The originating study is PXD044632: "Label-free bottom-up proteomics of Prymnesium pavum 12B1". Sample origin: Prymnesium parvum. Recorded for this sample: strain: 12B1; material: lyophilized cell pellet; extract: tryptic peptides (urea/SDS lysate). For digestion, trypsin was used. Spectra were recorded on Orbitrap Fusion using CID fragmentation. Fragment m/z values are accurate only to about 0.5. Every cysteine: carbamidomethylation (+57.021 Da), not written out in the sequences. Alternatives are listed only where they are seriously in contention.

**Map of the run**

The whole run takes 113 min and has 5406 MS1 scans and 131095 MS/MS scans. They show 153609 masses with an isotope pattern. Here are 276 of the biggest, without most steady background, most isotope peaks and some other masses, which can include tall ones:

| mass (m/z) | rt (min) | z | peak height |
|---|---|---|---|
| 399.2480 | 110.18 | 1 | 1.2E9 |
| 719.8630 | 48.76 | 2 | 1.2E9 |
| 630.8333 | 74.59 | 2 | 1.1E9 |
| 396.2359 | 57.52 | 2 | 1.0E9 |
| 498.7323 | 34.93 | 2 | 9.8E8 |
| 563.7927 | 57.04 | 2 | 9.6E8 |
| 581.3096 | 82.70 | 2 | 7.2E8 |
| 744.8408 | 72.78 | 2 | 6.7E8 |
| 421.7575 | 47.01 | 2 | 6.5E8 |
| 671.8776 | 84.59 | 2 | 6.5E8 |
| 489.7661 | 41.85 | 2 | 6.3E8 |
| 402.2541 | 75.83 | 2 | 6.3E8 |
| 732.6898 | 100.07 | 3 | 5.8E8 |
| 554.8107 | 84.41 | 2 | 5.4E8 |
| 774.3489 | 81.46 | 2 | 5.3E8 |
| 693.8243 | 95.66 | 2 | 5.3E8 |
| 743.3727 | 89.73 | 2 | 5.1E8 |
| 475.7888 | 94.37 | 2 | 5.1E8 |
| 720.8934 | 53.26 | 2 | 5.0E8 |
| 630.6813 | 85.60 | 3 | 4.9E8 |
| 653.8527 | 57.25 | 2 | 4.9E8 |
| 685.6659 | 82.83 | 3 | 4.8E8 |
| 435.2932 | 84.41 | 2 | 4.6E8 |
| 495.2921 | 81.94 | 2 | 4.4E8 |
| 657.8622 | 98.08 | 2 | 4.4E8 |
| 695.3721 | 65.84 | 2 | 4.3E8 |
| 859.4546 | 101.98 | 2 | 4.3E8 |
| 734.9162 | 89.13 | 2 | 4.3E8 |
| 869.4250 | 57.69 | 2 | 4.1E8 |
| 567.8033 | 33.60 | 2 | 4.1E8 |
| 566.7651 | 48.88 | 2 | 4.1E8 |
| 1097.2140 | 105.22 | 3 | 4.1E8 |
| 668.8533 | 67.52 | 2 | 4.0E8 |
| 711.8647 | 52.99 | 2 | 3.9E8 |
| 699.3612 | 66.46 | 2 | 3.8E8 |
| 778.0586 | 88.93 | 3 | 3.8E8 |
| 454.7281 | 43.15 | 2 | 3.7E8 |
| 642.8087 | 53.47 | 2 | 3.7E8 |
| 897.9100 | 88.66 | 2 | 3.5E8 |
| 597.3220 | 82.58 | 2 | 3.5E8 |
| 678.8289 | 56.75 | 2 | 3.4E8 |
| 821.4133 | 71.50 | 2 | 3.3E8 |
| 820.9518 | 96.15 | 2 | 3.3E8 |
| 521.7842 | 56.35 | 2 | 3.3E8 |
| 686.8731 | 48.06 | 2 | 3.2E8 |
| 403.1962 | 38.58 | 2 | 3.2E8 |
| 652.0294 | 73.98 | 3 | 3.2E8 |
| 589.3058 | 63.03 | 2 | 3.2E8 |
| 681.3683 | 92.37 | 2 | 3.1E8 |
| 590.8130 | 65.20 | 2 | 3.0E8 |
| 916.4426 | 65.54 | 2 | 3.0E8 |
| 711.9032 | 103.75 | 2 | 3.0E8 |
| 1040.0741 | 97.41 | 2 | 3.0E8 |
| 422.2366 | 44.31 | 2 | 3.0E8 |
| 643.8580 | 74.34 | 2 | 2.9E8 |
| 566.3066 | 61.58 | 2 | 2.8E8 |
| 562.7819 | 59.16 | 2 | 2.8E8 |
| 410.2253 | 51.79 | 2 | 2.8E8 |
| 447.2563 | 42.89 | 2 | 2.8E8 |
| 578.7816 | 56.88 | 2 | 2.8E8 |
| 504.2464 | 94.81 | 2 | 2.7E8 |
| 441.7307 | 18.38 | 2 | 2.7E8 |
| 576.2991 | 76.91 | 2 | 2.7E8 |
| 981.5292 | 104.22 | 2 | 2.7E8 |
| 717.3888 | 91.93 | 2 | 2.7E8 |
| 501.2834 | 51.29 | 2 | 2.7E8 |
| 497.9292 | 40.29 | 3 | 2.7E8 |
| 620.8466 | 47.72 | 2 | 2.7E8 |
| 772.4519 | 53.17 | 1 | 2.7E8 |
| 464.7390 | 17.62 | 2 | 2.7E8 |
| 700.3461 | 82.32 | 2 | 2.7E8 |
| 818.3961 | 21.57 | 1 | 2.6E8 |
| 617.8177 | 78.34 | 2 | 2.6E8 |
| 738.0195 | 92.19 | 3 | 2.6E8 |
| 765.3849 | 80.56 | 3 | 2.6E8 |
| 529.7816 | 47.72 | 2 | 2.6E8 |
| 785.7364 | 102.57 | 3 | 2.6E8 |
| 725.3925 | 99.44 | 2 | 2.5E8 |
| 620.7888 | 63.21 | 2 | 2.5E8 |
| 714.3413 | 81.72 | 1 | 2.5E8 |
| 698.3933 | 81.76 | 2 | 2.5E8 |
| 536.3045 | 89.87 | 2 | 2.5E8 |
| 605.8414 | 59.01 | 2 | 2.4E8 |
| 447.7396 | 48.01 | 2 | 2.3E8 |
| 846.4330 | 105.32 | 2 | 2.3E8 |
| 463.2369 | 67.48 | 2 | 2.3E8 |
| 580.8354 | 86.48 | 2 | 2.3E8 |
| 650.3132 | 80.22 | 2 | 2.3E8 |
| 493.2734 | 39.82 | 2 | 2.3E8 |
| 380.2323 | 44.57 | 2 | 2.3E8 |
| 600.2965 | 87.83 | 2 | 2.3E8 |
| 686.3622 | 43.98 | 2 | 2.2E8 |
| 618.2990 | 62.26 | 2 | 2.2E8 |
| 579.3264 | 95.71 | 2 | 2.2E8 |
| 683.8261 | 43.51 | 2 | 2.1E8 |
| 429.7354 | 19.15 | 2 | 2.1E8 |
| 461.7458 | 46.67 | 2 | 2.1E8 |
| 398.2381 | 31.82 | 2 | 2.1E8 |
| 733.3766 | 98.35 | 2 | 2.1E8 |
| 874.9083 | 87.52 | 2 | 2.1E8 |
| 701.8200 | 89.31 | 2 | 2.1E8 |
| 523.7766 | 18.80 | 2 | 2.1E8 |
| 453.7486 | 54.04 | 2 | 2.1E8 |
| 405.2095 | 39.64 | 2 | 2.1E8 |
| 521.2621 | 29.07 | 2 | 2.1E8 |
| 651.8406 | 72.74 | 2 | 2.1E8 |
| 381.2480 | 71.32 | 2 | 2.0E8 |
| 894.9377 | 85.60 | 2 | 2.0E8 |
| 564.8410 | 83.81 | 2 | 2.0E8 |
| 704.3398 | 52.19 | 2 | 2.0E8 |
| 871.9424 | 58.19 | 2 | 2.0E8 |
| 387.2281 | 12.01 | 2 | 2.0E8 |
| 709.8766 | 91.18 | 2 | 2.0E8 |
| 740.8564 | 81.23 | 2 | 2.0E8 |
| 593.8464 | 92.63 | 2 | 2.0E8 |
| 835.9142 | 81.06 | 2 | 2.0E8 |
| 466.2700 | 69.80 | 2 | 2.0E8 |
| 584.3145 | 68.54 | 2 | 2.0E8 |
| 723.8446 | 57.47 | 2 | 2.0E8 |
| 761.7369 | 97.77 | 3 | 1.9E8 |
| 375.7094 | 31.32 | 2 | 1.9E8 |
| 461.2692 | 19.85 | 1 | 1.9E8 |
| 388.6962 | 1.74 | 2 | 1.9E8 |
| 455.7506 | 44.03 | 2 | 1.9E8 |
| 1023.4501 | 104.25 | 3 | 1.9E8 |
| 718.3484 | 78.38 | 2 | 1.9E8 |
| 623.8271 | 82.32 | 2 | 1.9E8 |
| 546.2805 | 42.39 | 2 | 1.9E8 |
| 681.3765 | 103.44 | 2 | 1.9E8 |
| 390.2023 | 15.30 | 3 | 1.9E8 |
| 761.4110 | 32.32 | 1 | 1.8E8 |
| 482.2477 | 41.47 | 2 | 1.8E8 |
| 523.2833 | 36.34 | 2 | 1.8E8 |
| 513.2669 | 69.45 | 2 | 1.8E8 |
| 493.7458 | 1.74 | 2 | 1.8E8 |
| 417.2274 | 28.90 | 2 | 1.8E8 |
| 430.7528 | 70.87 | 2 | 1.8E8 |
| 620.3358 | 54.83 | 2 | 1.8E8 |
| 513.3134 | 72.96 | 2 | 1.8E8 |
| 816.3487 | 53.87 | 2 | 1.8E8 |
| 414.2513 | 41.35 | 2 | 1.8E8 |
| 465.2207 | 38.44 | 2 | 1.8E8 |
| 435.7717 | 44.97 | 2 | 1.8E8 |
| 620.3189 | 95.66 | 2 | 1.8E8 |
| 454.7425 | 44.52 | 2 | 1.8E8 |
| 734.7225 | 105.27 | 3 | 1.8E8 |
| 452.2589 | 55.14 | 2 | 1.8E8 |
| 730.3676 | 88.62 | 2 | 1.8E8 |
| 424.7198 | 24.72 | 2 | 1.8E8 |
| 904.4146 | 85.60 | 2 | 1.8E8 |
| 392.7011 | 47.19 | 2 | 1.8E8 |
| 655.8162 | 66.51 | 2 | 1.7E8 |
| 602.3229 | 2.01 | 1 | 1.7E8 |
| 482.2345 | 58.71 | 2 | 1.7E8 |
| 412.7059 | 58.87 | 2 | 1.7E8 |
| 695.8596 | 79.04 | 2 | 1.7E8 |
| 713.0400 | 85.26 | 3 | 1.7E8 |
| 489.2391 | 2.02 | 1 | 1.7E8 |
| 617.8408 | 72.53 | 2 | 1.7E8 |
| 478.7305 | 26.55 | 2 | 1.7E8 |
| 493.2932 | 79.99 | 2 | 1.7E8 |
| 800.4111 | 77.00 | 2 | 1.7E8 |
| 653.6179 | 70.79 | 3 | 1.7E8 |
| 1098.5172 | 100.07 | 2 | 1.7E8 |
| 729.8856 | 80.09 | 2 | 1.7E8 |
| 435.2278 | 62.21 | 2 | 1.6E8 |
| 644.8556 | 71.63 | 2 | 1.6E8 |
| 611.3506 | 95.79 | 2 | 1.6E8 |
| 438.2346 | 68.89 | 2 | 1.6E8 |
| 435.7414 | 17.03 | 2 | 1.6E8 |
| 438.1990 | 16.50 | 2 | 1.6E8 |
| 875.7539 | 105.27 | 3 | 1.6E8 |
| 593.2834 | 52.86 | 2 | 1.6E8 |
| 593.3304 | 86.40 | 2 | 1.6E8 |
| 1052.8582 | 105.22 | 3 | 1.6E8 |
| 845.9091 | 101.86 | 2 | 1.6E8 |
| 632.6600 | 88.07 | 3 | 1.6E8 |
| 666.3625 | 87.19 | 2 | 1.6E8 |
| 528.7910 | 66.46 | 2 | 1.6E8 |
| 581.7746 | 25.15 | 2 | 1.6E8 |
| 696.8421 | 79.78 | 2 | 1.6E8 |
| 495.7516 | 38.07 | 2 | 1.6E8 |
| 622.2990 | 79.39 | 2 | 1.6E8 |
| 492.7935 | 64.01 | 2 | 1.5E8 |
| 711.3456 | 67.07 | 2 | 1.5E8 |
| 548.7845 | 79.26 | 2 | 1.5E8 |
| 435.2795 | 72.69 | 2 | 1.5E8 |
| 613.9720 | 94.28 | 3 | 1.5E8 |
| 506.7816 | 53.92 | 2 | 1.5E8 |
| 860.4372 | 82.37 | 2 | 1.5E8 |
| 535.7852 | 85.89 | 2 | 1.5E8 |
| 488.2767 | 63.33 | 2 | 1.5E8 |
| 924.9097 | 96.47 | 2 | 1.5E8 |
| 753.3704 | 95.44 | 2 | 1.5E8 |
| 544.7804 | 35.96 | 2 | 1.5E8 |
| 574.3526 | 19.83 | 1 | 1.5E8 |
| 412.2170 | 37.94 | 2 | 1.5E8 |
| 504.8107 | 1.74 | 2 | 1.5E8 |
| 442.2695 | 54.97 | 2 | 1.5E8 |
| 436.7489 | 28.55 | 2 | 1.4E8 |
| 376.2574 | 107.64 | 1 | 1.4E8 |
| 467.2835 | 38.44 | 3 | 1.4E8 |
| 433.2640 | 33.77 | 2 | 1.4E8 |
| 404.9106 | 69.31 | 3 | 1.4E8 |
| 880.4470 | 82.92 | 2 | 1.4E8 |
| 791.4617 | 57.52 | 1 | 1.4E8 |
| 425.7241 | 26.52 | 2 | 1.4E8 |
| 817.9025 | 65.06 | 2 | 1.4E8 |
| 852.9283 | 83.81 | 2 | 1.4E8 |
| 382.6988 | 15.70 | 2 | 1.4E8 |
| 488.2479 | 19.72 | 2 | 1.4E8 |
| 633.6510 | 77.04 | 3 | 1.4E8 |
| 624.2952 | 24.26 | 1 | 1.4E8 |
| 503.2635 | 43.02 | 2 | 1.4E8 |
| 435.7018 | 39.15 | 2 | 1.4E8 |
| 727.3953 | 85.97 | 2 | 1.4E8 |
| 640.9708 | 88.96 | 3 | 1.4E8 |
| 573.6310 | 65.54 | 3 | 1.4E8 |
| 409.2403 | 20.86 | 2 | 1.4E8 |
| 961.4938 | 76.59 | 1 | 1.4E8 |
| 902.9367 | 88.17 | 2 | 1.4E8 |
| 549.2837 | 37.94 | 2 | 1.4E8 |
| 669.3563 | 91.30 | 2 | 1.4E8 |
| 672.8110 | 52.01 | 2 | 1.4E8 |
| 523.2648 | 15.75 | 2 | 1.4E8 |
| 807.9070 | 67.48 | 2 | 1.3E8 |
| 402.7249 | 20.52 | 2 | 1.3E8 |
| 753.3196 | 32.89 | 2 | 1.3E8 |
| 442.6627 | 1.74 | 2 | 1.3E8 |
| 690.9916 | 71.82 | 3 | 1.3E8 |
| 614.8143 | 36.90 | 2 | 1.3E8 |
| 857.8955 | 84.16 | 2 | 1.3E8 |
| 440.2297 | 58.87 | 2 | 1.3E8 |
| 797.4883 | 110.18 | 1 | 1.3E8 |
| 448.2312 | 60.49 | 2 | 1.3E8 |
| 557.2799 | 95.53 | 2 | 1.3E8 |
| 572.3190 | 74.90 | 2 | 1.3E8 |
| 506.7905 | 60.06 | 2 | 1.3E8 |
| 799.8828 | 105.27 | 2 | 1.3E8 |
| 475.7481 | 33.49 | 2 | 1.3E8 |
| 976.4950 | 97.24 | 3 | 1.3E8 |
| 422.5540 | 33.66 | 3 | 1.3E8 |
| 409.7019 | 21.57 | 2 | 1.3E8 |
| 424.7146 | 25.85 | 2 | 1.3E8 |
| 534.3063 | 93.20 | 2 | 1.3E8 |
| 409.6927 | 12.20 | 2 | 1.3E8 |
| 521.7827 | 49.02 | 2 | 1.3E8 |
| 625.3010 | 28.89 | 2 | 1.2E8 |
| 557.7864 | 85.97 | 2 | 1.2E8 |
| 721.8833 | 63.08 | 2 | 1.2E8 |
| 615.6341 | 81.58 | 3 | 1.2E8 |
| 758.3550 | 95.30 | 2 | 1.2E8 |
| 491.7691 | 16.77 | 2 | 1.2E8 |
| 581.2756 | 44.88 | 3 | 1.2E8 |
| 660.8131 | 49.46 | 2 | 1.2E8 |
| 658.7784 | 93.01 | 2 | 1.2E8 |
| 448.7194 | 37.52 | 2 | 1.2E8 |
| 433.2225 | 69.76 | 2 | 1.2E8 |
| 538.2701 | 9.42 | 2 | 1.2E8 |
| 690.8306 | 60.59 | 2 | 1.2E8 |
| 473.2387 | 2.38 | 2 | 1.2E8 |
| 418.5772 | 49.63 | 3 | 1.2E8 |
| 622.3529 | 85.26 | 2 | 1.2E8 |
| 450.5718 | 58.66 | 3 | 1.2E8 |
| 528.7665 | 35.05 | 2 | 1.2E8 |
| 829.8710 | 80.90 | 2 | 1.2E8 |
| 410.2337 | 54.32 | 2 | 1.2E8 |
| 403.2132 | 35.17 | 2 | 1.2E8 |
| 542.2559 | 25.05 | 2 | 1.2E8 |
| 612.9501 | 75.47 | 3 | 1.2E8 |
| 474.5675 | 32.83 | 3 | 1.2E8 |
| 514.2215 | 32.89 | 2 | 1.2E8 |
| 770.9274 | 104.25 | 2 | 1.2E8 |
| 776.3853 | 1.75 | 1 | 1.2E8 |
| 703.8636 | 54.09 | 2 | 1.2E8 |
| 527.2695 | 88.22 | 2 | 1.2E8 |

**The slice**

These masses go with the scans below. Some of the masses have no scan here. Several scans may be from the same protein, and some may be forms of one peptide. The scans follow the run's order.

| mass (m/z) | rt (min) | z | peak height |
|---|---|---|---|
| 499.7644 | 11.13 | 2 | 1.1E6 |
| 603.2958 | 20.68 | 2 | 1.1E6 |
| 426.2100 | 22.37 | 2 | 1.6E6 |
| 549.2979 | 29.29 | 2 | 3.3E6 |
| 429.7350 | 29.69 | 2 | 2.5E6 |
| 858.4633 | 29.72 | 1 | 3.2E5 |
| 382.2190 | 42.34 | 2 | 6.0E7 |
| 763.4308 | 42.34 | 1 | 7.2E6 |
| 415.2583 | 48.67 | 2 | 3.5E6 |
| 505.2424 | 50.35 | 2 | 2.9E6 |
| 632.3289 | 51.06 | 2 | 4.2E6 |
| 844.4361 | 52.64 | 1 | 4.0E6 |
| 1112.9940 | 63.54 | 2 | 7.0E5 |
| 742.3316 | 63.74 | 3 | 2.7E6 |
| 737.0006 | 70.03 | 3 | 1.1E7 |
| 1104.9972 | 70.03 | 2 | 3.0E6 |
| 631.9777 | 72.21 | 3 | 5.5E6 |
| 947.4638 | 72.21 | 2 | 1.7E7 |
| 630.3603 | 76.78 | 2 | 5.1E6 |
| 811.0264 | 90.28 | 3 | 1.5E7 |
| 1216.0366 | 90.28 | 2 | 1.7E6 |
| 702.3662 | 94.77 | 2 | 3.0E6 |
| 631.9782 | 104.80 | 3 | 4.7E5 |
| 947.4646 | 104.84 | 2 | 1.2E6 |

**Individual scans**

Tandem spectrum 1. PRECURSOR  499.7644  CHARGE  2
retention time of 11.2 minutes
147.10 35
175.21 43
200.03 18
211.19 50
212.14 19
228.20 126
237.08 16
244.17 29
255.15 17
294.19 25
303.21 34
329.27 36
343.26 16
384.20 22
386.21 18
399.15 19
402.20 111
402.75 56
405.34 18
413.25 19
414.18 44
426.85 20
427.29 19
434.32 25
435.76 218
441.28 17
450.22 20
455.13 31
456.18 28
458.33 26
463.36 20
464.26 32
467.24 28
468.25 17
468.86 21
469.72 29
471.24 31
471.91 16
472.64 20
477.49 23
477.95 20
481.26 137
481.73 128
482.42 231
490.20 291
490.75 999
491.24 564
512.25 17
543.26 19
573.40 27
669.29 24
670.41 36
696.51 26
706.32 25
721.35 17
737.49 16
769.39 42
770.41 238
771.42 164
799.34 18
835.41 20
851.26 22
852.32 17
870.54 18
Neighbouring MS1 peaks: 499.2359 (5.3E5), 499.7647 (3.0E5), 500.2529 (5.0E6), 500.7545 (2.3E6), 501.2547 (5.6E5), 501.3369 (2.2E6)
Top hit: QTVSALHDK
Chance of being right: 85%
Other contenders: -
From: Uncharacterized protein (AB1Y20_020150, A0AB34JSS1)
Marked peaks:
- 490.75: precursor-H2O²⁺
- 435.76: y8²⁺
- 769.39: y7
- 670.41: y6
- 329.27: b3
- 147.10: y1
- 244.17: y2-H2O
- 835.41: b8-NH3

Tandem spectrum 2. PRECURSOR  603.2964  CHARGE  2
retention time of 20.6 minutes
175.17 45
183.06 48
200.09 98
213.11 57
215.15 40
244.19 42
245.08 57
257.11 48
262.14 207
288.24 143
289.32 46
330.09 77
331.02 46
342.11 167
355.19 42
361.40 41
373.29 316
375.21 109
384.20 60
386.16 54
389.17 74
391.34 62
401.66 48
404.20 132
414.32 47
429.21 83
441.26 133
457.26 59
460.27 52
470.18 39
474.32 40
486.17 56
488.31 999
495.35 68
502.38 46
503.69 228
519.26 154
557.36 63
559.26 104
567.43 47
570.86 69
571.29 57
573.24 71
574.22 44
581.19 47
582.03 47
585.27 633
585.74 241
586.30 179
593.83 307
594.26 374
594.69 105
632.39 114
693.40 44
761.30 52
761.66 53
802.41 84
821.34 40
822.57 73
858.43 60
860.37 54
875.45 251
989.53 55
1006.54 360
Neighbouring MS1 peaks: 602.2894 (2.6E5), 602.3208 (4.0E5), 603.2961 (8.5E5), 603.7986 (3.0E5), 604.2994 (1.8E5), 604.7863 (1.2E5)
Top hit: AQMNEIDTKR
Chance of being right: 99%
Other contenders: -
From: Uncharacterized protein (AB1Y20_000244, A0AB34K4V7)
Marked peaks:
- 594.26: precursor-H2O²⁺
- 1006.54: y8
- 875.45: y7
- 503.69: y8²⁺
- 519.26: y4
- 404.20: y3
- 632.39: y5
- 200.09: b2
- 802.41: b7
- 429.21: y7-H2O²⁺
- 858.43: y7-NH3
- 989.53: y8-NH3
- 386.16: y3-H2O
- 183.06: b2-NH3
- 175.17: y1
- 574.22: b5

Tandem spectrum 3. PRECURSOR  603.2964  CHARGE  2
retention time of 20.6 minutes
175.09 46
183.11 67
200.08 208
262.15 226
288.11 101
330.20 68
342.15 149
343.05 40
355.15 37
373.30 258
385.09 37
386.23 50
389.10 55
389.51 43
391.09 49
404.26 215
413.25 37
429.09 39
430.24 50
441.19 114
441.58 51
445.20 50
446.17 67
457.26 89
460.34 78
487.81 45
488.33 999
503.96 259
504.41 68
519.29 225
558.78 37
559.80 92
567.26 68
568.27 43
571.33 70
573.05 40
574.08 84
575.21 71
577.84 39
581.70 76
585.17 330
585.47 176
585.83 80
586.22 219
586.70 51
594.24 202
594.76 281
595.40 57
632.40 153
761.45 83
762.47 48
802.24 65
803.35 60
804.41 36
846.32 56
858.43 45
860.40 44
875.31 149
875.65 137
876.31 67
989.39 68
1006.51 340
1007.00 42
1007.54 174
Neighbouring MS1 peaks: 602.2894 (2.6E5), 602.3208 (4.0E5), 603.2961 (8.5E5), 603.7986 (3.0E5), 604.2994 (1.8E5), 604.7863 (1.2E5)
Same precursor as scan 2 and at about the same time. Recurring here: scan 2's b7, y1, y3, y4, y5, y7, y8 and y8²⁺.
Top hit: AQMNEIDTKR
Chance of being right: 99%
Other contenders: -
From: Uncharacterized protein (AB1Y20_000244, A0AB34K4V7)
Marked peaks:
- 1006.51: y8
- 503.96: y8²⁺
- 519.29: y4
- 404.26: y3
- 200.08: b2
- 594.24: precursor-H2O²⁺
- 632.40: y5
- 875.65: y7
- 761.45: y6
- 989.39: y8-NH3
- 183.11: b2-NH3
- 802.24: b7
- 445.20: b4
- 386.23: y3-H2O
- 762.47: y6 iso1
- 175.09: y1
- 858.43: y7-NH3

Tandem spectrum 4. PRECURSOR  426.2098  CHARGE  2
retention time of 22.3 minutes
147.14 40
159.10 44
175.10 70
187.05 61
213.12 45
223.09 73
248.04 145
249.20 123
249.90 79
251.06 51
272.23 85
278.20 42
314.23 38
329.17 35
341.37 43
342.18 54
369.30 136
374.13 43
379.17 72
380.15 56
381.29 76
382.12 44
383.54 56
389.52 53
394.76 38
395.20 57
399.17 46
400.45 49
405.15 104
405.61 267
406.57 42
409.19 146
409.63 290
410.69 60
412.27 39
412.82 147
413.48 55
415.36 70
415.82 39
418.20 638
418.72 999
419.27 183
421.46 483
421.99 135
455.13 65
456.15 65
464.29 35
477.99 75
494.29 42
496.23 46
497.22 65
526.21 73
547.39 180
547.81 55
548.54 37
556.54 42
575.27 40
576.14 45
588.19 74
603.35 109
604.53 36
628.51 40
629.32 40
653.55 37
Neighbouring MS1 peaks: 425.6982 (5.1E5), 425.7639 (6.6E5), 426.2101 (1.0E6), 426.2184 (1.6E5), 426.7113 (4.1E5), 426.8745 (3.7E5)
Top hit: unassigned

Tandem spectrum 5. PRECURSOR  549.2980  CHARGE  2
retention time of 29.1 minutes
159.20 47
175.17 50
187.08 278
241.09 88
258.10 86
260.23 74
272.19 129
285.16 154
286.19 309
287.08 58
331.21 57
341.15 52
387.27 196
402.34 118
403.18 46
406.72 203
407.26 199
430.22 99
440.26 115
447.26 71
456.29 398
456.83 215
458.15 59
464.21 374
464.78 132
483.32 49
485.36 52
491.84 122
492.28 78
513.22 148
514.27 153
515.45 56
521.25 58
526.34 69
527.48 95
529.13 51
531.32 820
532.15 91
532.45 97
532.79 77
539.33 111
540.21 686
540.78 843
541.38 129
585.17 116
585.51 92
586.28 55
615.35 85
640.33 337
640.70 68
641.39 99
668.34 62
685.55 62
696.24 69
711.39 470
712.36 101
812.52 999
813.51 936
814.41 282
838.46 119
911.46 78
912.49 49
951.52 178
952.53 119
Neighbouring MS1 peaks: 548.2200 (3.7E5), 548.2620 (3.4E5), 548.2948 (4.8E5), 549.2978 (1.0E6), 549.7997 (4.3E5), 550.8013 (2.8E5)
Top hit: DAVTATHAALK
Chance of being right: 99%
Other contenders: -
From: Uncharacterized protein (AB1Y20_000244, A0AB34K4V7)
Marked peaks:
- 812.52: y8
- 540.78: precursor-H2O²⁺
- 711.39: y7
- 456.29: y9²⁺
- 640.33: y6
- 286.19: b3
- 187.08: b2
- 406.72: y8²⁺
- 387.27: b4
- 951.52: b10
- 491.84: y10²⁺
- 952.53: b10 iso1
- 838.46: b9
- 402.34: y4
- 440.26: b5-H2O
- 539.33: y5
- 712.36: y7 iso1
- 430.22: a5
- 258.10: a3
- 911.46: y9
- 260.23: y2
- 447.26: y9-H2O²⁺
- 696.24: b7
- 668.34: a7
- 458.15: b5
- 331.21: y3
- 912.49: y9 iso1
- 159.20: a2

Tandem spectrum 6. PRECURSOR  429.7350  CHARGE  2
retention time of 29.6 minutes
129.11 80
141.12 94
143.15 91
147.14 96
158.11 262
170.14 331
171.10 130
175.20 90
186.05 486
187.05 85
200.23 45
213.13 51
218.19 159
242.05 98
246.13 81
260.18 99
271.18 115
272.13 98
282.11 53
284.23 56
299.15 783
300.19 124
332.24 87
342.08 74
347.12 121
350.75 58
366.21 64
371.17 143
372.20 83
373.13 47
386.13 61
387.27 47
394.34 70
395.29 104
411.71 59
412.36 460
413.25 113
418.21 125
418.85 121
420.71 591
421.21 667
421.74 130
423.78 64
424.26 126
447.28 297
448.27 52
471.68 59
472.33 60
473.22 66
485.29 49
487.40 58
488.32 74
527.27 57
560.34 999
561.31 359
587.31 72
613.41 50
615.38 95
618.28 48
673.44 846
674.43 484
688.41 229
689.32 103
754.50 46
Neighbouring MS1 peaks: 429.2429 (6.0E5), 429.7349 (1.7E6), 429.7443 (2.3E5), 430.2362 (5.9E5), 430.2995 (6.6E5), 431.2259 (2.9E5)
Top hit: NALLDANK
Chance of being right: 98%
Other contenders: -
From: Uncharacterized protein (AB1Y20_020150, A0AB34JSS1)
Marked peaks:
- 560.34: y5
- 673.44: y6
- 299.15: b3
- 421.21: precursor-H2O²⁺
- 186.05: b2
- 674.43: y6 iso1
- 412.36: b4
- 561.31: y5 iso1
- 447.28: y4
- 158.11: a2
- 271.18: a3
- 413.25: b4 iso1
- 395.29: b4-NH3
- 147.14: y1
- 332.24: y3
- 129.11: y1-H2O
- 394.34: b4-H2O
- 527.27: b5
- 282.11: b3-NH3
- 448.27: y4 iso1

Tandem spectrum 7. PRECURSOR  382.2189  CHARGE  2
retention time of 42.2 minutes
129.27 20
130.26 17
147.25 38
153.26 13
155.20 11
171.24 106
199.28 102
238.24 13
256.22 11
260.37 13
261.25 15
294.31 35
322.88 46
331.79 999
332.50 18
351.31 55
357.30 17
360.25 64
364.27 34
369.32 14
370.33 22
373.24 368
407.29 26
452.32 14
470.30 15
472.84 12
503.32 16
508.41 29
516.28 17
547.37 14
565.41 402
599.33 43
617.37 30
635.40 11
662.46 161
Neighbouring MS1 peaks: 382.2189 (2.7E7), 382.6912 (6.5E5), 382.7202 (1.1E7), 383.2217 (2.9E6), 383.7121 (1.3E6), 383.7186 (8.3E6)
Top hit: TPGTLFK
Chance of being right: 99%
Other contenders: -
From: Carboxylic ester hydrolase (AB1Y20_017621, A0AB34JN88)
Marked peaks:
- 331.79: y6²⁺
- 565.41: y5
- 373.24: precursor-H2O²⁺
- 662.46: y6
- 171.24: a2
- 199.28: b2
- 322.88: y6-H2O²⁺
- 599.33: b6-H2O
- 147.25: y1
- 294.31: y2
- 617.37: b6
- 508.41: y4
- 407.29: y3
- 129.27: y1-H2O
- 357.30: b4

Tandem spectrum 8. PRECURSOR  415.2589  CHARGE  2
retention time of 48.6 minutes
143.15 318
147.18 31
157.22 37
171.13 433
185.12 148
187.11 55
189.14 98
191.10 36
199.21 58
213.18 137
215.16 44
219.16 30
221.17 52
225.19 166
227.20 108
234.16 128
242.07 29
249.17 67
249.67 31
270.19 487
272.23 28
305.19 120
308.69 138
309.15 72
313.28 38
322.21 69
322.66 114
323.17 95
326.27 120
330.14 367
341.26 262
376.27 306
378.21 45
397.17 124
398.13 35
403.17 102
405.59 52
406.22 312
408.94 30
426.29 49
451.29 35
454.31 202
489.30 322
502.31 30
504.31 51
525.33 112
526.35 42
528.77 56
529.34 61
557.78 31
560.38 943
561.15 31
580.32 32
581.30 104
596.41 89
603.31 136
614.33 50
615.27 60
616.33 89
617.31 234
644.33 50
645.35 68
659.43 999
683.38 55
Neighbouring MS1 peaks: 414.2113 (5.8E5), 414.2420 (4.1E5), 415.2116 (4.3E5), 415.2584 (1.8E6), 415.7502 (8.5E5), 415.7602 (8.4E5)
Top hit: GLVALAASK
Chance of being right: 99%
Other contenders: -
From: Uncharacterized protein (AB1Y20_020150, A0AB34JSS1)
Marked peaks:
- 659.43: y7
- 560.38: y6
- 270.19: b3
- 171.13: b2
- 330.14: y7²⁺
- 489.30: y5
- 143.15: a2
- 406.22: precursor-H2O²⁺
- 376.27: y4
- 341.26: b4
- 454.31: b5
- 234.16: y2
- 305.19: y3
- 525.33: b6
- 323.17: b4-H2O
- 596.41: b7
- 683.38: b8
- 426.29: a5
- 526.35: b6 iso1
- 147.18: y1

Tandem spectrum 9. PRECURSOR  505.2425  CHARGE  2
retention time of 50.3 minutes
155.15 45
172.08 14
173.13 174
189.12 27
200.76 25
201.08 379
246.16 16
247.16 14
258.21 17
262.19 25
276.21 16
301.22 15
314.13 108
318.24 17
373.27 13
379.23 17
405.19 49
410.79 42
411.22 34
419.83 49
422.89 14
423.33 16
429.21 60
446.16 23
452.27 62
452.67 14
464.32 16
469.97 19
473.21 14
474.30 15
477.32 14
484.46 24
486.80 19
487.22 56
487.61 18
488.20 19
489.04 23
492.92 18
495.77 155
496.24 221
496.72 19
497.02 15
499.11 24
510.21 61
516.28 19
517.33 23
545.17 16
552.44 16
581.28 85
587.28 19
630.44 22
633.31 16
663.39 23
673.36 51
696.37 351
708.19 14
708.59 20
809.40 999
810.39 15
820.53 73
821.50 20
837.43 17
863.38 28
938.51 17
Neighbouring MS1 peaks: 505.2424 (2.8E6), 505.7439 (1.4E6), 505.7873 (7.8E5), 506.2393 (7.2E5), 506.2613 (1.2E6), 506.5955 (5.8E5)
Top hit: AELDASFEK
Chance of being right: 99%
Other contenders: -
From: Uncharacterized protein (AB1Y20_000244, A0AB34K4V7)
Marked peaks:
- 809.40: y7
- 201.08: b2
- 696.37: y6
- 496.24: precursor-H2O²⁺
- 173.13: a2
- 314.13: b3
- 581.28: y5
- 510.21: y4
- 429.21: b4
- 411.22: b4-H2O
- 863.38: b8
- 810.39: y7 iso1

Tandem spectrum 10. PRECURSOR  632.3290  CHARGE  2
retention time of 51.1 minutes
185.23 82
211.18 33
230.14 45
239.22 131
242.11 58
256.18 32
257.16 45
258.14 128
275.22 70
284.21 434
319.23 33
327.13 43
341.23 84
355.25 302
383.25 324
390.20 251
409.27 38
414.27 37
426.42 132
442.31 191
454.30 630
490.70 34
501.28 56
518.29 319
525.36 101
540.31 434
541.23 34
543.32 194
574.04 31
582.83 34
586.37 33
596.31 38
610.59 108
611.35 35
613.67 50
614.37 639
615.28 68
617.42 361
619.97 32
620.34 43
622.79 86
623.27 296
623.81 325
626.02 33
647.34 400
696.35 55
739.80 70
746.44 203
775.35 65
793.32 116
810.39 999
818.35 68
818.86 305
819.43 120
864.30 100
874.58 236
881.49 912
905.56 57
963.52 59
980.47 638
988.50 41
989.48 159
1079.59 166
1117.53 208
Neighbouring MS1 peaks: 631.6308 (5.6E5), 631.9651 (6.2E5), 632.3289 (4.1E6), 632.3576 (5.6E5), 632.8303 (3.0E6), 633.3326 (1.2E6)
Top hit: ALVVAYEQDQK
Chance of being right: 99%
Other contenders: -
From: Uncharacterized protein (AB1Y20_000244, A0AB34K4V7)
Marked peaks:
- 810.39: y6
- 881.49: y7
- 980.47: y8
- 454.30: b5
- 284.21: b3
- 540.31: y9²⁺
- 647.34: y5
- 617.42: b6
- 623.81: precursor-H2O²⁺
- 383.25: b4
- 518.29: y4
- 355.25: a4
- 390.20: y3
- 874.58: b8
- 1117.53: b10
- 746.44: b7
- 1079.59: y9
- 989.48: b9
- 258.14: y2-NH3
- 793.32: y6-NH3
- 864.30: y7-NH3
- 185.23: b2
- 275.22: y2
- 963.52: y8-NH3
- 501.28: y4-NH3
- 257.16: y2-H2O
- 490.70: y8²⁺
- 256.18: a3

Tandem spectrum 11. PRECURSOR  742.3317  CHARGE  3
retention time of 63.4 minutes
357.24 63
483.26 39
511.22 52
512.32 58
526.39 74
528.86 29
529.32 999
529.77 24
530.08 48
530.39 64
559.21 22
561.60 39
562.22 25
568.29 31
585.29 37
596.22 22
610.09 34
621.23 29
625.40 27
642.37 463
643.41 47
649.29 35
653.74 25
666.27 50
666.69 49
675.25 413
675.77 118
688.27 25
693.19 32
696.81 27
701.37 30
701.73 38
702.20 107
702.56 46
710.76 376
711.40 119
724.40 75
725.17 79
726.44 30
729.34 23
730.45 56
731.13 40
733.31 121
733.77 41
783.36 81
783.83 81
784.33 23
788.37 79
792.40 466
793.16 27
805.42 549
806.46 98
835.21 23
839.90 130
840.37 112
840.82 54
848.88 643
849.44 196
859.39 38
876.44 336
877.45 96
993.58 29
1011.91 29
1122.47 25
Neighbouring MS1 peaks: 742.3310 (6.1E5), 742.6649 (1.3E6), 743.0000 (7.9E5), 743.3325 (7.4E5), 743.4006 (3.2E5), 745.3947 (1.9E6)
Top hit: HNM[+15.9949]YSAGDETNLAYLPNNGK
Chance of being right: 99%
Other contenders: -
From: Carboxylic ester hydrolase (AB1Y20_017621, A0AB34JN88)
Marked peaks:
- 529.32: y5
- 848.88: b15²⁺
- 805.42: y7
- 792.40: b14²⁺
- 642.37: y6
- 675.25: b12²⁺
- 710.76: b13²⁺
- 876.44: y8
- 839.90: b15-H2O²⁺
- 806.46: y7 iso1
- 877.45: y8 iso1
- 783.36: b14-H2O²⁺
- 643.41: y6 iso1
- 649.29: b5
- 1122.47: b10
- 562.22: b4

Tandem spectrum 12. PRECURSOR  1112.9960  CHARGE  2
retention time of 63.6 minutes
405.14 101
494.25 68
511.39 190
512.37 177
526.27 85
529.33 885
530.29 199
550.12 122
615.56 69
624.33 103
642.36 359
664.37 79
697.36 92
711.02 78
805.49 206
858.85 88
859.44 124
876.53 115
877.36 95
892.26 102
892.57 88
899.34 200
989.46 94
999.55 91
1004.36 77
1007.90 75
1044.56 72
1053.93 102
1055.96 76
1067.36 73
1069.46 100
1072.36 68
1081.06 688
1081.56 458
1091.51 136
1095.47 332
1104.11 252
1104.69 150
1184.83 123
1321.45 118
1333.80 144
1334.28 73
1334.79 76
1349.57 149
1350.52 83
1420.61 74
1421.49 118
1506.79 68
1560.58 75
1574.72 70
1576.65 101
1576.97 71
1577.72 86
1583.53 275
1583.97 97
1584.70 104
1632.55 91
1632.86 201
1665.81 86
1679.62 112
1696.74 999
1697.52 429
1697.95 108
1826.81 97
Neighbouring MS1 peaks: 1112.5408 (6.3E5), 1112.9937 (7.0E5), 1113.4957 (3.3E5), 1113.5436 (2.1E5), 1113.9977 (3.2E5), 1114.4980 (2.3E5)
Same neutral mass as scan 11, in a different charge state and at about the same time. Recurring here: scan 11's b13²⁺, y5, y6, y7 and y8.
Top hit: HNM[+15.9949]YSAGDETNLAYLPNNGK
Chance of being right: 90%
Other contenders: -
From: Carboxylic ester hydrolase (AB1Y20_017621, A0AB34JN88)
Marked peaks:
- 1696.74: b15
- 529.33: y5
- 642.36: y6
- 1104.11: precursor-H2O²⁺
- 805.49: y7
- 530.29: y5 iso1
- 511.39: y5-H2O
- 1349.57: b12
- 1333.80: y12
- 859.44: y8-NH3
- 876.53: y8
- 624.33: y6-H2O
- 892.26: b8
- 1576.65: y15
- 1826.81: y17
- 989.46: y9
- 1350.52: b12 iso1
- 711.02: b13²⁺
- 1004.36: b9-NH3
- 1420.61: b13
- 1044.56: y19²⁺

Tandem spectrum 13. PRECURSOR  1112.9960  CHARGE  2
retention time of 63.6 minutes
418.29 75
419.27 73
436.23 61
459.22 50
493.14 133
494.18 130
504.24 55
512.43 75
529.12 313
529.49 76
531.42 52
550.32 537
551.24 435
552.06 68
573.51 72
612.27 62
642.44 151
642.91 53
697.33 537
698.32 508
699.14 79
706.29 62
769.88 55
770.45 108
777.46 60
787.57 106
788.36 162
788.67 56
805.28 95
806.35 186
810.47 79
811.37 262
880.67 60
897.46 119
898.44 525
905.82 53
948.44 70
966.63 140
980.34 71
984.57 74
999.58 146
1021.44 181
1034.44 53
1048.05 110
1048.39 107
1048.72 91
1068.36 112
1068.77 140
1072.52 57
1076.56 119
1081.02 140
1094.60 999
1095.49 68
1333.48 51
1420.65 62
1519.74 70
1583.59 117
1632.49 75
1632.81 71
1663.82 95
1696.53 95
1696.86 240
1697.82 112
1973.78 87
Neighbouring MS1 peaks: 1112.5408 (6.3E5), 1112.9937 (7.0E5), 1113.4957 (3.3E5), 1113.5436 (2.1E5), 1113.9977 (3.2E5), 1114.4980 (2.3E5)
Same precursor as scan 12 and at about the same time. Recurring here: that scan's b13, b15, y5, y6 and y7.
Top hit: HNM[+15.9949]YSAGDETNLAYLPNNGK
Chance of being right: 98%
Other contenders: -
From: Carboxylic ester hydrolase (AB1Y20_017621, A0AB34JN88)
Marked peaks:
- 529.12: y5
- 1696.86: b15
- 1021.44: b9
- 788.36: y7-NH3
- 642.44: y6
- 897.46: b16²⁺
- 1583.59: b14
- 1697.82: b15 iso1
- 787.57: y7-H2O
- 1663.82: y16
- 805.28: y7
- 1973.78: y18
- 512.43: y5-NH3
- 1420.65: b13
- 777.46: b7

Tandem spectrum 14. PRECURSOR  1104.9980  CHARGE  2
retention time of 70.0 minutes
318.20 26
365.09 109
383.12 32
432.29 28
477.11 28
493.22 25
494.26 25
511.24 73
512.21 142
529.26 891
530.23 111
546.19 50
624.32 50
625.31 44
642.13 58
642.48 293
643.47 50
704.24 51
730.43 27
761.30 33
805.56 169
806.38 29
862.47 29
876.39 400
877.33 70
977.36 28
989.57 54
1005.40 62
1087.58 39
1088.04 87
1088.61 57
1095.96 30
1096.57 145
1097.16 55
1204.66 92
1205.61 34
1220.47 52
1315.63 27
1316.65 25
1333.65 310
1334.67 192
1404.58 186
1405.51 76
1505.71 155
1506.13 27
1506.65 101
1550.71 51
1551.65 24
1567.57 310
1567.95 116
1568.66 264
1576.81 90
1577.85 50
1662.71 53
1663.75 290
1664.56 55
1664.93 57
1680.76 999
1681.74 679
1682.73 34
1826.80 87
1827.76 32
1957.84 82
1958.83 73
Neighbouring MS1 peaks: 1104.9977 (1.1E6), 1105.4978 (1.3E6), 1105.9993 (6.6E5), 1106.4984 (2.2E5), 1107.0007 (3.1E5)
Relative to scan 11, the neutral mass is about 15.99 Da lighter. Shared peaks include that scan's y5, y6 and y7. Shifted by that mass: that scan's b4 to 546.19.
Top hit: HNMYSAGDETNLAYLPNNGK
Chance of being right: 99%
Other contenders: -
From: Carboxylic ester hydrolase (AB1Y20_017621, A0AB34JN88)
Marked peaks:
- 1680.76: b15
- 529.26: y5
- 1681.74: b15 iso1
- 876.39: y8 or b8
- 1567.57: b14
- 1333.65: y12
- 642.48: y6
- 1663.75: y16
- 1334.67: y12 iso1
- 1404.58: b13
- 805.56: y7
- 1505.71: y14
- 512.21: y5-NH3
- 530.23: y5 iso1
- 365.09: b3-H2O
- 1204.66: y11
- 1576.81: y15
- 1826.80: y17
- 1957.84: y18
- 1405.51: b13 iso1
- 511.24: y5-H2O
- 1958.83: y18 iso1
- 1005.40: b9
- 1664.56: y16 iso1
- 989.57: y9
- 1662.71: b15-H2O
- 1220.47: b11
- 1550.71: b14-NH3
- 704.24: b6
- 624.32: y6-H2O
- 643.47: y6 iso1
- 1577.85: y15 iso1
- 546.19: b4
- 1205.61: y11 iso1
- 761.30: b7
- 1827.76: y17 iso1
- 383.12: b3
- 1095.96: precursor-H2O²⁺
- 806.38: y7 iso1
- 977.36: a9
- 432.29: y4
- 318.20: y3
- 1551.65: b14-NH3 iso1

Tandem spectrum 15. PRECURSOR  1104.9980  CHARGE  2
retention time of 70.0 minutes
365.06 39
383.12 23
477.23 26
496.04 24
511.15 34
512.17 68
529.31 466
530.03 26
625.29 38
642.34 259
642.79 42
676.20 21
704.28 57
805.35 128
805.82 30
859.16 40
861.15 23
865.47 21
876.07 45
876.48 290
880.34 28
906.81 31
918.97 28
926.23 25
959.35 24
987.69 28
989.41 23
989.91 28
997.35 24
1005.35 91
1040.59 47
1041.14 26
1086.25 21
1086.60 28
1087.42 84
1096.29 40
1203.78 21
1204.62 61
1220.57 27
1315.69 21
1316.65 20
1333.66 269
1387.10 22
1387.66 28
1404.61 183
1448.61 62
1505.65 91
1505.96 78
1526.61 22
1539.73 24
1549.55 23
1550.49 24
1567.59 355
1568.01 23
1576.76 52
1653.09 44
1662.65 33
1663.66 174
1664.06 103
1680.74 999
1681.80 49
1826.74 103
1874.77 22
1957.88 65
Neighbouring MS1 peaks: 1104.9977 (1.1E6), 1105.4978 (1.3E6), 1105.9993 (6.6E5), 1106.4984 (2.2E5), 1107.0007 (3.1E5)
Same precursor as scan 14 and at about the same time. The peaks in common include scan 14's y7, y9, y11, y14, y15, y16, y17 and y18.
Top hit: HNMYSAGDETNLAYLPNNGK
Chance of being right: 99%
Other contenders: -
From: Carboxylic ester hydrolase (AB1Y20_017621, A0AB34JN88)
Marked peaks:
- 1680.74: b15
- 529.31: y5
- 1567.59: b14
- 876.48: y8
- 1333.66: y12 or b12
- 642.34: y6
- 1404.61: b13
- 805.35: y7
- 1826.74: y17
- 1664.06: y16
- 1505.65: y14
- 1005.35: b9
- 512.17: y5-NH3
- 1957.88: y18
- 1448.61: y13
- 1204.62: y11
- 704.28: b6
- 1576.76: y15
- 1681.80: b15 iso1
- 859.16: b8-NH3
- 365.06: b3-H2O
- 625.29: y6-NH3
- 511.15: y5-H2O
- 1662.65: b15-H2O
- 1086.60: y10-NH3
- 1387.66: b13-NH3
- 1220.57: b11
- 1539.73: a14
- 1549.55: b14-H2O
- 989.41: y9
- 383.12: b3
- 1874.77: b17-NH3
- 676.20: a6

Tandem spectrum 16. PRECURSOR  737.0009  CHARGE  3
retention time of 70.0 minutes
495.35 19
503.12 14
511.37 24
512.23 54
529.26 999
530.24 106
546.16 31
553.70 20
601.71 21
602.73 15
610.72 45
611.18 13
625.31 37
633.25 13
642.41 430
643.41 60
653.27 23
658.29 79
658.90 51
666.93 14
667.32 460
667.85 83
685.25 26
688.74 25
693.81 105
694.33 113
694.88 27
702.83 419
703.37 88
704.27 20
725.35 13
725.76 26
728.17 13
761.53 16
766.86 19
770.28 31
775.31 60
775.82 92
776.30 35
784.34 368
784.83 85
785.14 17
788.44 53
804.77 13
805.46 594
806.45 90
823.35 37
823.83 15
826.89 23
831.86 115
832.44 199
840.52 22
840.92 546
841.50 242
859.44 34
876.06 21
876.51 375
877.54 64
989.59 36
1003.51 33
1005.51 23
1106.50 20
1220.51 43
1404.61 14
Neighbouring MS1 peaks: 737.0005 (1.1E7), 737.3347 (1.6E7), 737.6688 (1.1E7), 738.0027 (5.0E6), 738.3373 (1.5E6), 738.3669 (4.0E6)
The same neutral mass as scan 14, at another charge and at about the same time. Recurring here: that scan's b4, b9, b11, b13, y5, y6, y7 and y9.
Top hit: HNMYSAGDETNLAYLPNNGK
Chance of being right: 99%
Other contenders: -
From: Carboxylic ester hydrolase (AB1Y20_017621, A0AB34JN88)
Marked peaks:
- 529.26: y5
- 805.46: y7
- 840.92: b15²⁺
- 667.32: b12²⁺ or y12²⁺
- 642.41: y6
- 702.83: b13²⁺
- 876.51: y8
- 784.34: b14²⁺
- 530.24: y5 iso1
- 693.81: b13-H2O²⁺
- 775.82: b14-NH3²⁺ or b14-H2O²⁺
- 806.45: y7 iso1
- 877.54: y8 iso1
- 643.41: y6 iso1
- 512.23: y5-NH3
- 788.44: y7-NH3
- 610.72: b11²⁺
- 1220.51: b11
- 989.59: y9
- 1003.51: b18²⁺
- 546.16: b4
- 511.37: y5-H2O
- 1005.51: b9
- 553.70: b10²⁺
- 1106.50: b10
- 1404.61: b13
- 633.25: b5

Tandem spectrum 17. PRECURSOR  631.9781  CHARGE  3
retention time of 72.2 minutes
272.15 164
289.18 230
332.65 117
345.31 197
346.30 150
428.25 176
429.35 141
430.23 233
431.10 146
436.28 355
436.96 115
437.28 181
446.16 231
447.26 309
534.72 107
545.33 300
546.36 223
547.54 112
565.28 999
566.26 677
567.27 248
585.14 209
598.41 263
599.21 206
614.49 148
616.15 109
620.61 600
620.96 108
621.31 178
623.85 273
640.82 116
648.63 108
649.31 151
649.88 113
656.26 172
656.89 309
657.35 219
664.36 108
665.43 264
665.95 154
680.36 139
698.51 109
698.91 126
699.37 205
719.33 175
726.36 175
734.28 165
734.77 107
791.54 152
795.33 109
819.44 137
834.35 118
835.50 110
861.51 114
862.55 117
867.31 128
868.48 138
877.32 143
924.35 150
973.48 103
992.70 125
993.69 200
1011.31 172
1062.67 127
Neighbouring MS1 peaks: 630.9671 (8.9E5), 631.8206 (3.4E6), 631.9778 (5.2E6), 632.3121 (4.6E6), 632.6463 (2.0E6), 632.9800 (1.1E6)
Top hit: AATALAVQSASGDSVEFNR
Chance of being right: 90%
Other contenders: -
From: Carboxylic ester hydrolase (AB1Y20_017621, A0AB34JN88)
Marked peaks:
- 565.28: y4
- 436.28: y3
- 665.43: b15²⁺
- 598.41: b7
- 289.18: y2
- 428.25: b5
- 726.36: b8
- 272.15: y2-NH3
- 698.51: y13²⁺
- 664.36: y5

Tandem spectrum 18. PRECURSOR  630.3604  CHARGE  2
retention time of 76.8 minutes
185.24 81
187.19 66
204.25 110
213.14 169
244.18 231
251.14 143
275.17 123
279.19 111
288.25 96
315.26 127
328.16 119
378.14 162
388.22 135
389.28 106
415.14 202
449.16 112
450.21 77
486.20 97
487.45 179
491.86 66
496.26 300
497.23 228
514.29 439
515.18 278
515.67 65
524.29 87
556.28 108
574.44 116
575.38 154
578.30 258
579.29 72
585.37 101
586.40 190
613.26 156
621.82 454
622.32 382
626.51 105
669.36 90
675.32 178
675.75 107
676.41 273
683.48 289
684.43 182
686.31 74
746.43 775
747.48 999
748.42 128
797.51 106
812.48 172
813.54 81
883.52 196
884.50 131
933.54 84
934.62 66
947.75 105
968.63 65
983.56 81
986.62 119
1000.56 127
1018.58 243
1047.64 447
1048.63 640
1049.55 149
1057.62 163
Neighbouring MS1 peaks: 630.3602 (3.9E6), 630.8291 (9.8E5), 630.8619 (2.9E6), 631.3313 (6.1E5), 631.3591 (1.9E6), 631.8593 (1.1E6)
Top hit: LVDSVATSVLAGK
Chance of being right: 99%
Other contenders: -
From: Uncharacterized protein (AB1Y20_000244, A0AB34K4V7)
Marked peaks:
- 746.43: y8
- 621.82: precursor-H2O²⁺
- 1047.64: y11
- 514.29: b5
- 622.32: precursor-NH3²⁺
- 496.26: b5-H2O
- 415.14: b4
- 487.45: y5
- 675.32: y7
- 213.14: b2
- 388.22: y4
- 275.17: y3
- 328.16: b3
- 574.44: y6
- 204.25: y2
- 556.28: y6-H2O
- 585.37: b6
- 486.20: a5
- 524.29: y11²⁺
- 185.24: a2
- 686.31: b7
- 187.19: y2-NH3
- 968.63: b10-NH3

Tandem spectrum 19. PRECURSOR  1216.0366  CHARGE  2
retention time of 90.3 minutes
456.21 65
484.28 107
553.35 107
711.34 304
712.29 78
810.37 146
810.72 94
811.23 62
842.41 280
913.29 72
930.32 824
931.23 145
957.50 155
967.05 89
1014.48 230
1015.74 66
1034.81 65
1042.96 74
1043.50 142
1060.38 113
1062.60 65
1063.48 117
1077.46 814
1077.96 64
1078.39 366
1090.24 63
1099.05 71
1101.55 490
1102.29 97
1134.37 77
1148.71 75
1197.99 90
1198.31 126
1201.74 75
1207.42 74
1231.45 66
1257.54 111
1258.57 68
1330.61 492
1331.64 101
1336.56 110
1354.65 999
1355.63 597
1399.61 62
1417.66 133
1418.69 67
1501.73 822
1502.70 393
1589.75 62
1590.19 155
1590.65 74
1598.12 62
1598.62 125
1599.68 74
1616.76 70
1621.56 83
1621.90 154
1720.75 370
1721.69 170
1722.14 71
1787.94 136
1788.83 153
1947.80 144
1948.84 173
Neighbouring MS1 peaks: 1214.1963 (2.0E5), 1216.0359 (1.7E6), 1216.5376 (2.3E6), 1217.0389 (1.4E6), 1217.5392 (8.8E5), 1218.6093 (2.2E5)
Top hit: FAQHCGNDFPGVSGFVGTGFSDK
Chance of being right: 99%
Other contenders: -
From: Carboxylic ester hydrolase (AB1Y20_017621, A0AB34JN88)
Marked peaks:
- 1354.65: y14
- 930.32: b8
- 1501.73: y15
- 1077.46: b9
- 1355.63: y14 iso1
- 1330.61: b12
- 1101.55: y11
- 1502.70: y15 iso1
- 1720.75: b16
- 711.34: y7
- 1014.48: y10
- 1948.84: y19 iso1
- 1721.69: b16 iso1
- 957.50: y9
- 1788.83: y18 iso1
- 810.37: y8
- 931.23: b8 iso1
- 1947.80: y19
- 1787.94: y18
- 1417.66: b13
- 1060.38: b9-NH3
- 1257.54: y13
- 1336.56: y14-H2O
- 484.28: b4
- 553.35: y5
- 1331.64: b12 iso1
- 1621.56: b15
- 712.29: y7 iso1
- 1042.96: y20²⁺
- 913.29: b8-NH3
- 1616.76: y16
- 1258.57: y13 iso1
- 1418.69: b13 iso1
- 1231.45: b11
- 456.21: a4
- 1399.61: b13-H2O

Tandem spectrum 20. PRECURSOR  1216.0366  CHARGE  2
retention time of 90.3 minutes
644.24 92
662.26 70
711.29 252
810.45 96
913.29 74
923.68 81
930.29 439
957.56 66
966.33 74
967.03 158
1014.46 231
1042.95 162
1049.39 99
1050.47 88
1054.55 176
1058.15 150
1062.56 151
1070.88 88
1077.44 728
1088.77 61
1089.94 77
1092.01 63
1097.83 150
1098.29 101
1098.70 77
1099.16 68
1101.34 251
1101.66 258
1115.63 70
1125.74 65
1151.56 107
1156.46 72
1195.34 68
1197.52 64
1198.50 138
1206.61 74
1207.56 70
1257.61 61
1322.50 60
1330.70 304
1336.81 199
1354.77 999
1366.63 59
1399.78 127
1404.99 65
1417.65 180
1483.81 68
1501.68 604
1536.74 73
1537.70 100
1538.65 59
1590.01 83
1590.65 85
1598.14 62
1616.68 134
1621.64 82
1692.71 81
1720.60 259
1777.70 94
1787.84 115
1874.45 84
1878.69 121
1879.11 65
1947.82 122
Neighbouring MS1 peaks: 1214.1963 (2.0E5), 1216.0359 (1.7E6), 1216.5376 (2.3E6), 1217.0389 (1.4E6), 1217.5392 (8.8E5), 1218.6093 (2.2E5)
The same precursor as scan 19 and at about the same time. Recurring here: that scan's y11, y13, y14, y15, y16, y18, y19 and y20²⁺.
Top hit: FAQHCGNDFPGVSGFVGTGFSDK
Chance of being right: 99%
Other contenders: -
From: Carboxylic ester hydrolase (AB1Y20_017621, A0AB34JN88)
Marked peaks:
- 1354.77: y14
- 1077.44: b9
- 1501.68: y15
- 930.29: b8
- 1330.70: b12
- 1720.60: b16
- 1101.66: y11
- 711.29: y7
- 1014.46: y10
- 1417.65: b13
- 1042.95: y20²⁺
- 1616.68: y16
- 1947.82: y19
- 1878.69: b18
- 1787.84: y18
- 1049.39: a9
- 810.45: y8
- 1777.70: b17
- 644.24: b5
- 1621.64: b15
- 1692.71: a16
- 913.29: b8-NH3
- 1156.46: b10-H2O
- 1483.81: y15-H2O
- 957.56: y9
- 1257.61: y13

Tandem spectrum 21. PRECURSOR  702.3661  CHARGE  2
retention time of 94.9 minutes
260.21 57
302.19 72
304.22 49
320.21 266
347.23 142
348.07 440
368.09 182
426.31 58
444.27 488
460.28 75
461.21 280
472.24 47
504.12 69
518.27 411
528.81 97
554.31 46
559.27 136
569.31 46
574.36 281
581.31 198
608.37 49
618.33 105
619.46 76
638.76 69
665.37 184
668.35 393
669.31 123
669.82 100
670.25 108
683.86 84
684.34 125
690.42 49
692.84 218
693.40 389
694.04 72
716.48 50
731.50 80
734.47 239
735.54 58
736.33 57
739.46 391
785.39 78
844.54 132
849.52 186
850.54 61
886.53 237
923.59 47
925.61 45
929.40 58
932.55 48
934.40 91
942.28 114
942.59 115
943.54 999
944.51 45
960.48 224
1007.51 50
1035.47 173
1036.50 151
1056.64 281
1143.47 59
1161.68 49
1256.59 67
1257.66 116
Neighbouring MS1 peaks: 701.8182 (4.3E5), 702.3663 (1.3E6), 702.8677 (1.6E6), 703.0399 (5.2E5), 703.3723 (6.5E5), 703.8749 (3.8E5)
Top hit: [+27.9949]-VGYLGFASHPSLK
Chance of being right: 90%
Other contenders: -
From: Carboxylic ester hydrolase (AB1Y20_017621, A0AB34JN88)
Marked peaks:
- 943.54: y9
- 444.27: y4
- 348.07: b3
- 518.27: b5
- 668.35: y6
- 739.46: y7
- 693.40: precursor-H2O²⁺
- 1056.64: y10
- 461.21: b4
- 320.21: a3
- 886.53: y8
- 960.48: b9
- 581.31: y5
- 665.37: b6
- 347.23: y3
- 669.31: y6 iso1
- 1257.66: b12
- 528.81: y10²⁺
- 638.76: y12²⁺
- 426.31: y4-H2O
- 260.21: y2
- 736.33: b7
- 932.55: a9
- 472.24: y9²⁺
- 944.51: y9 iso1
- 925.61: y9-H2O

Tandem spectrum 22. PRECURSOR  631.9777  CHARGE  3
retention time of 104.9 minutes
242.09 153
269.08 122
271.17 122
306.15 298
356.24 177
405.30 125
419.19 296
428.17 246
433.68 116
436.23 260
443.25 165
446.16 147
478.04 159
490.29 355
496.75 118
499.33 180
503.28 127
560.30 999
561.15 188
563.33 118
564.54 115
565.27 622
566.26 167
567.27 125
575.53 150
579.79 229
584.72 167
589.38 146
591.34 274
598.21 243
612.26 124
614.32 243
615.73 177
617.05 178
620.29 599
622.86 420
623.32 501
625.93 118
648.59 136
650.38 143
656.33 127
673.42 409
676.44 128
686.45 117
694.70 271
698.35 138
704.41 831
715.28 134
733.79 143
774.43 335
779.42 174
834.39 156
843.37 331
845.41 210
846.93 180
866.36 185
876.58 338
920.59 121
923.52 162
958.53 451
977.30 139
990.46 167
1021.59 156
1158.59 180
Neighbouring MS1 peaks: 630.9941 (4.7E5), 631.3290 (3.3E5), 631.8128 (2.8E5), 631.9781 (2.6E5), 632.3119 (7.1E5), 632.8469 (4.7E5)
The same precursor as scan 17, but 33 min later. Recurring here: scan 17's b5, y3 and y4.
Top hit: AATALAVQSASGDSVEFNR
Chance of being right: 99%
Other contenders: -
From: Carboxylic ester hydrolase (AB1Y20_017621, A0AB34JN88)
Marked peaks:
- 565.27: y4
- 876.58: y17²⁺
- 419.19: y3-NH3
- 436.23: y3
- 428.17: b5
- 866.36: y7
- 499.33: b6
- 615.73: b14²⁺
- 584.72: y11²⁺
- 566.26: y4 iso1
- 923.52: y8
- 733.79: y14²⁺
- 698.35: y13²⁺ or a8
- 656.33: b15-H2O²⁺
- 271.17: y2-H2O
- 563.33: b13-H2O²⁺
- 433.68: y7²⁺ or b10-H2O²⁺

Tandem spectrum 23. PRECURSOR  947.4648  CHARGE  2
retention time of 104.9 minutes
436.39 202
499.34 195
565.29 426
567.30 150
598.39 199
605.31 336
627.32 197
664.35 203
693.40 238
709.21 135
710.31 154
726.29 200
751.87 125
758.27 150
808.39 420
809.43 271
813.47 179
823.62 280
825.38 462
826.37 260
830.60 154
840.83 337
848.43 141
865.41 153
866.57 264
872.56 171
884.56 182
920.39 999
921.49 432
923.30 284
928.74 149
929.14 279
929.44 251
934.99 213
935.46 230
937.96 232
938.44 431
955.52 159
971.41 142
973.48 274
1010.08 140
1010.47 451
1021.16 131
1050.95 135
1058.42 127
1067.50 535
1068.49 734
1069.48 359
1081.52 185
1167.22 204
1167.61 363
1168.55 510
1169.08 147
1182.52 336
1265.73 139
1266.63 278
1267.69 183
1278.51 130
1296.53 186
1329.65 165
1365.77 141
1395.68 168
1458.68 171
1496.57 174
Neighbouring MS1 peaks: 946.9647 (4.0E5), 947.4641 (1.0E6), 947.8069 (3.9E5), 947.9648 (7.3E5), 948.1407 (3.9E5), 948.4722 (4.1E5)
The same neutral mass as scan 17, at another charge, but 33 min later. Shared peaks include scan 17's b7, b8, y3, y4 and y5.
Top hit: AATALAVQSASGDSVEFNR
Chance of being right: 99%
Other contenders: -
From: Carboxylic ester hydrolase (AB1Y20_017621, A0AB34JN88)
Marked peaks:
- 1168.55: y11
- 1010.47: y9
- 938.44: precursor-H2O²⁺
- 565.29: y4
- 923.30: y8
- 866.57: y7 or b10-H2O
- 664.35: y5
- 436.39: y3
- 726.29: b8
- 598.39: b7
- 499.34: b6
- 1296.53: y12
- 1081.52: y10
- 884.56: b10
- 813.47: b9
- 1458.68: b16
- 1395.68: y13
- 1329.65: b15
- 971.41: b11
- 848.43: y7-H2O

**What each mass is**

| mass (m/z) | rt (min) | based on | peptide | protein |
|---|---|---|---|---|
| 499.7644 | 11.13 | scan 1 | QTVSALHDK | Uncharacterized protein (A0AB34JSS1) |
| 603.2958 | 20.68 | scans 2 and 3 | AQMNEIDTKR | Uncharacterized protein (A0AB34K4V7) |
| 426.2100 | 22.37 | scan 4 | unknown | - |
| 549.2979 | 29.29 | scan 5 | DAVTATHAALK | Uncharacterized protein (A0AB34K4V7) |
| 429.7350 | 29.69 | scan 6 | NALLDANK | Uncharacterized protein (A0AB34JSS1) |
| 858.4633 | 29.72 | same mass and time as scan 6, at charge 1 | NALLDANK | Uncharacterized protein (A0AB34JSS1) |
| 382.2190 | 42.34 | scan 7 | TPGTLFK | Carboxylic ester hydrolase (A0AB34JN88) |
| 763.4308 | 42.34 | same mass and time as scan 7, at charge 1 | TPGTLFK | Carboxylic ester hydrolase (A0AB34JN88) |
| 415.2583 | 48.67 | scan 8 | GLVALAASK | Uncharacterized protein (A0AB34JSS1) |
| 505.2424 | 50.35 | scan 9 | AELDASFEK | Uncharacterized protein (A0AB34K4V7) |
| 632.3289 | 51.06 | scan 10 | ALVVAYEQDQK | Uncharacterized protein (A0AB34K4V7) |
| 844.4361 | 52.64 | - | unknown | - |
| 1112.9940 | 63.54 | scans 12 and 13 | HNM[+15.9949]YSAGDETNLAYLPNNGK | Carboxylic ester hydrolase (A0AB34JN88) |
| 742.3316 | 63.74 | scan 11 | HNM[+15.9949]YSAGDETNLAYLPNNGK | Carboxylic ester hydrolase (A0AB34JN88) |
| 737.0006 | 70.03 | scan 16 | HNMYSAGDETNLAYLPNNGK | Carboxylic ester hydrolase (A0AB34JN88) |
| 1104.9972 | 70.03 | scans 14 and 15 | HNMYSAGDETNLAYLPNNGK | Carboxylic ester hydrolase (A0AB34JN88) |
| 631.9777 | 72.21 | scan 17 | AATALAVQSASGDSVEFNR | Carboxylic ester hydrolase (A0AB34JN88) |
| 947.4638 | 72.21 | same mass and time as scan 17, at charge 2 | AATALAVQSASGDSVEFNR | Carboxylic ester hydrolase (A0AB34JN88) |
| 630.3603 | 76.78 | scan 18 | LVDSVATSVLAGK | Uncharacterized protein (A0AB34K4V7) |
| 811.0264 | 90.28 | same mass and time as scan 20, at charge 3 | FAQHCGNDFPGVSGFVGTGFSDK | Carboxylic ester hydrolase (A0AB34JN88) |
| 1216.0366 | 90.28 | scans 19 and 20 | FAQHCGNDFPGVSGFVGTGFSDK | Carboxylic ester hydrolase (A0AB34JN88) |
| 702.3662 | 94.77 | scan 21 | [+27.9949]-VGYLGFASHPSLK | Carboxylic ester hydrolase (A0AB34JN88) |
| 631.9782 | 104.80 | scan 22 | AATALAVQSASGDSVEFNR | Carboxylic ester hydrolase (A0AB34JN88) |
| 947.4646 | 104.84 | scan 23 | AATALAVQSASGDSVEFNR | Carboxylic ester hydrolase (A0AB34JN88) |

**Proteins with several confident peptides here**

- Scans 1, 6 and 8: 3 peptides of Uncharacterized protein (AB1Y20_020150, A0AB34JSS1). These scans cover residues 53-60, 320-328 and 351-359 of its 361 residues.
- Scans 2, 3, 5, 9, 10 and 18: 5 peptides of Uncharacterized protein (AB1Y20_000244, A0AB34K4V7). These scans cover residues 58-70, 78-87, 184-194 and 246-265 of its 518 residues.
- Scans 7, 11, 12, 13, 14, 15, 16, 17, 19, 20, 21, 22 and 23: 5 peptides of Carboxylic ester hydrolase (AB1Y20_017621, A0AB34JN88). These scans cover residues 152-171, 181-193, 320-338, 430-452 and 494-500 of its 700 residues.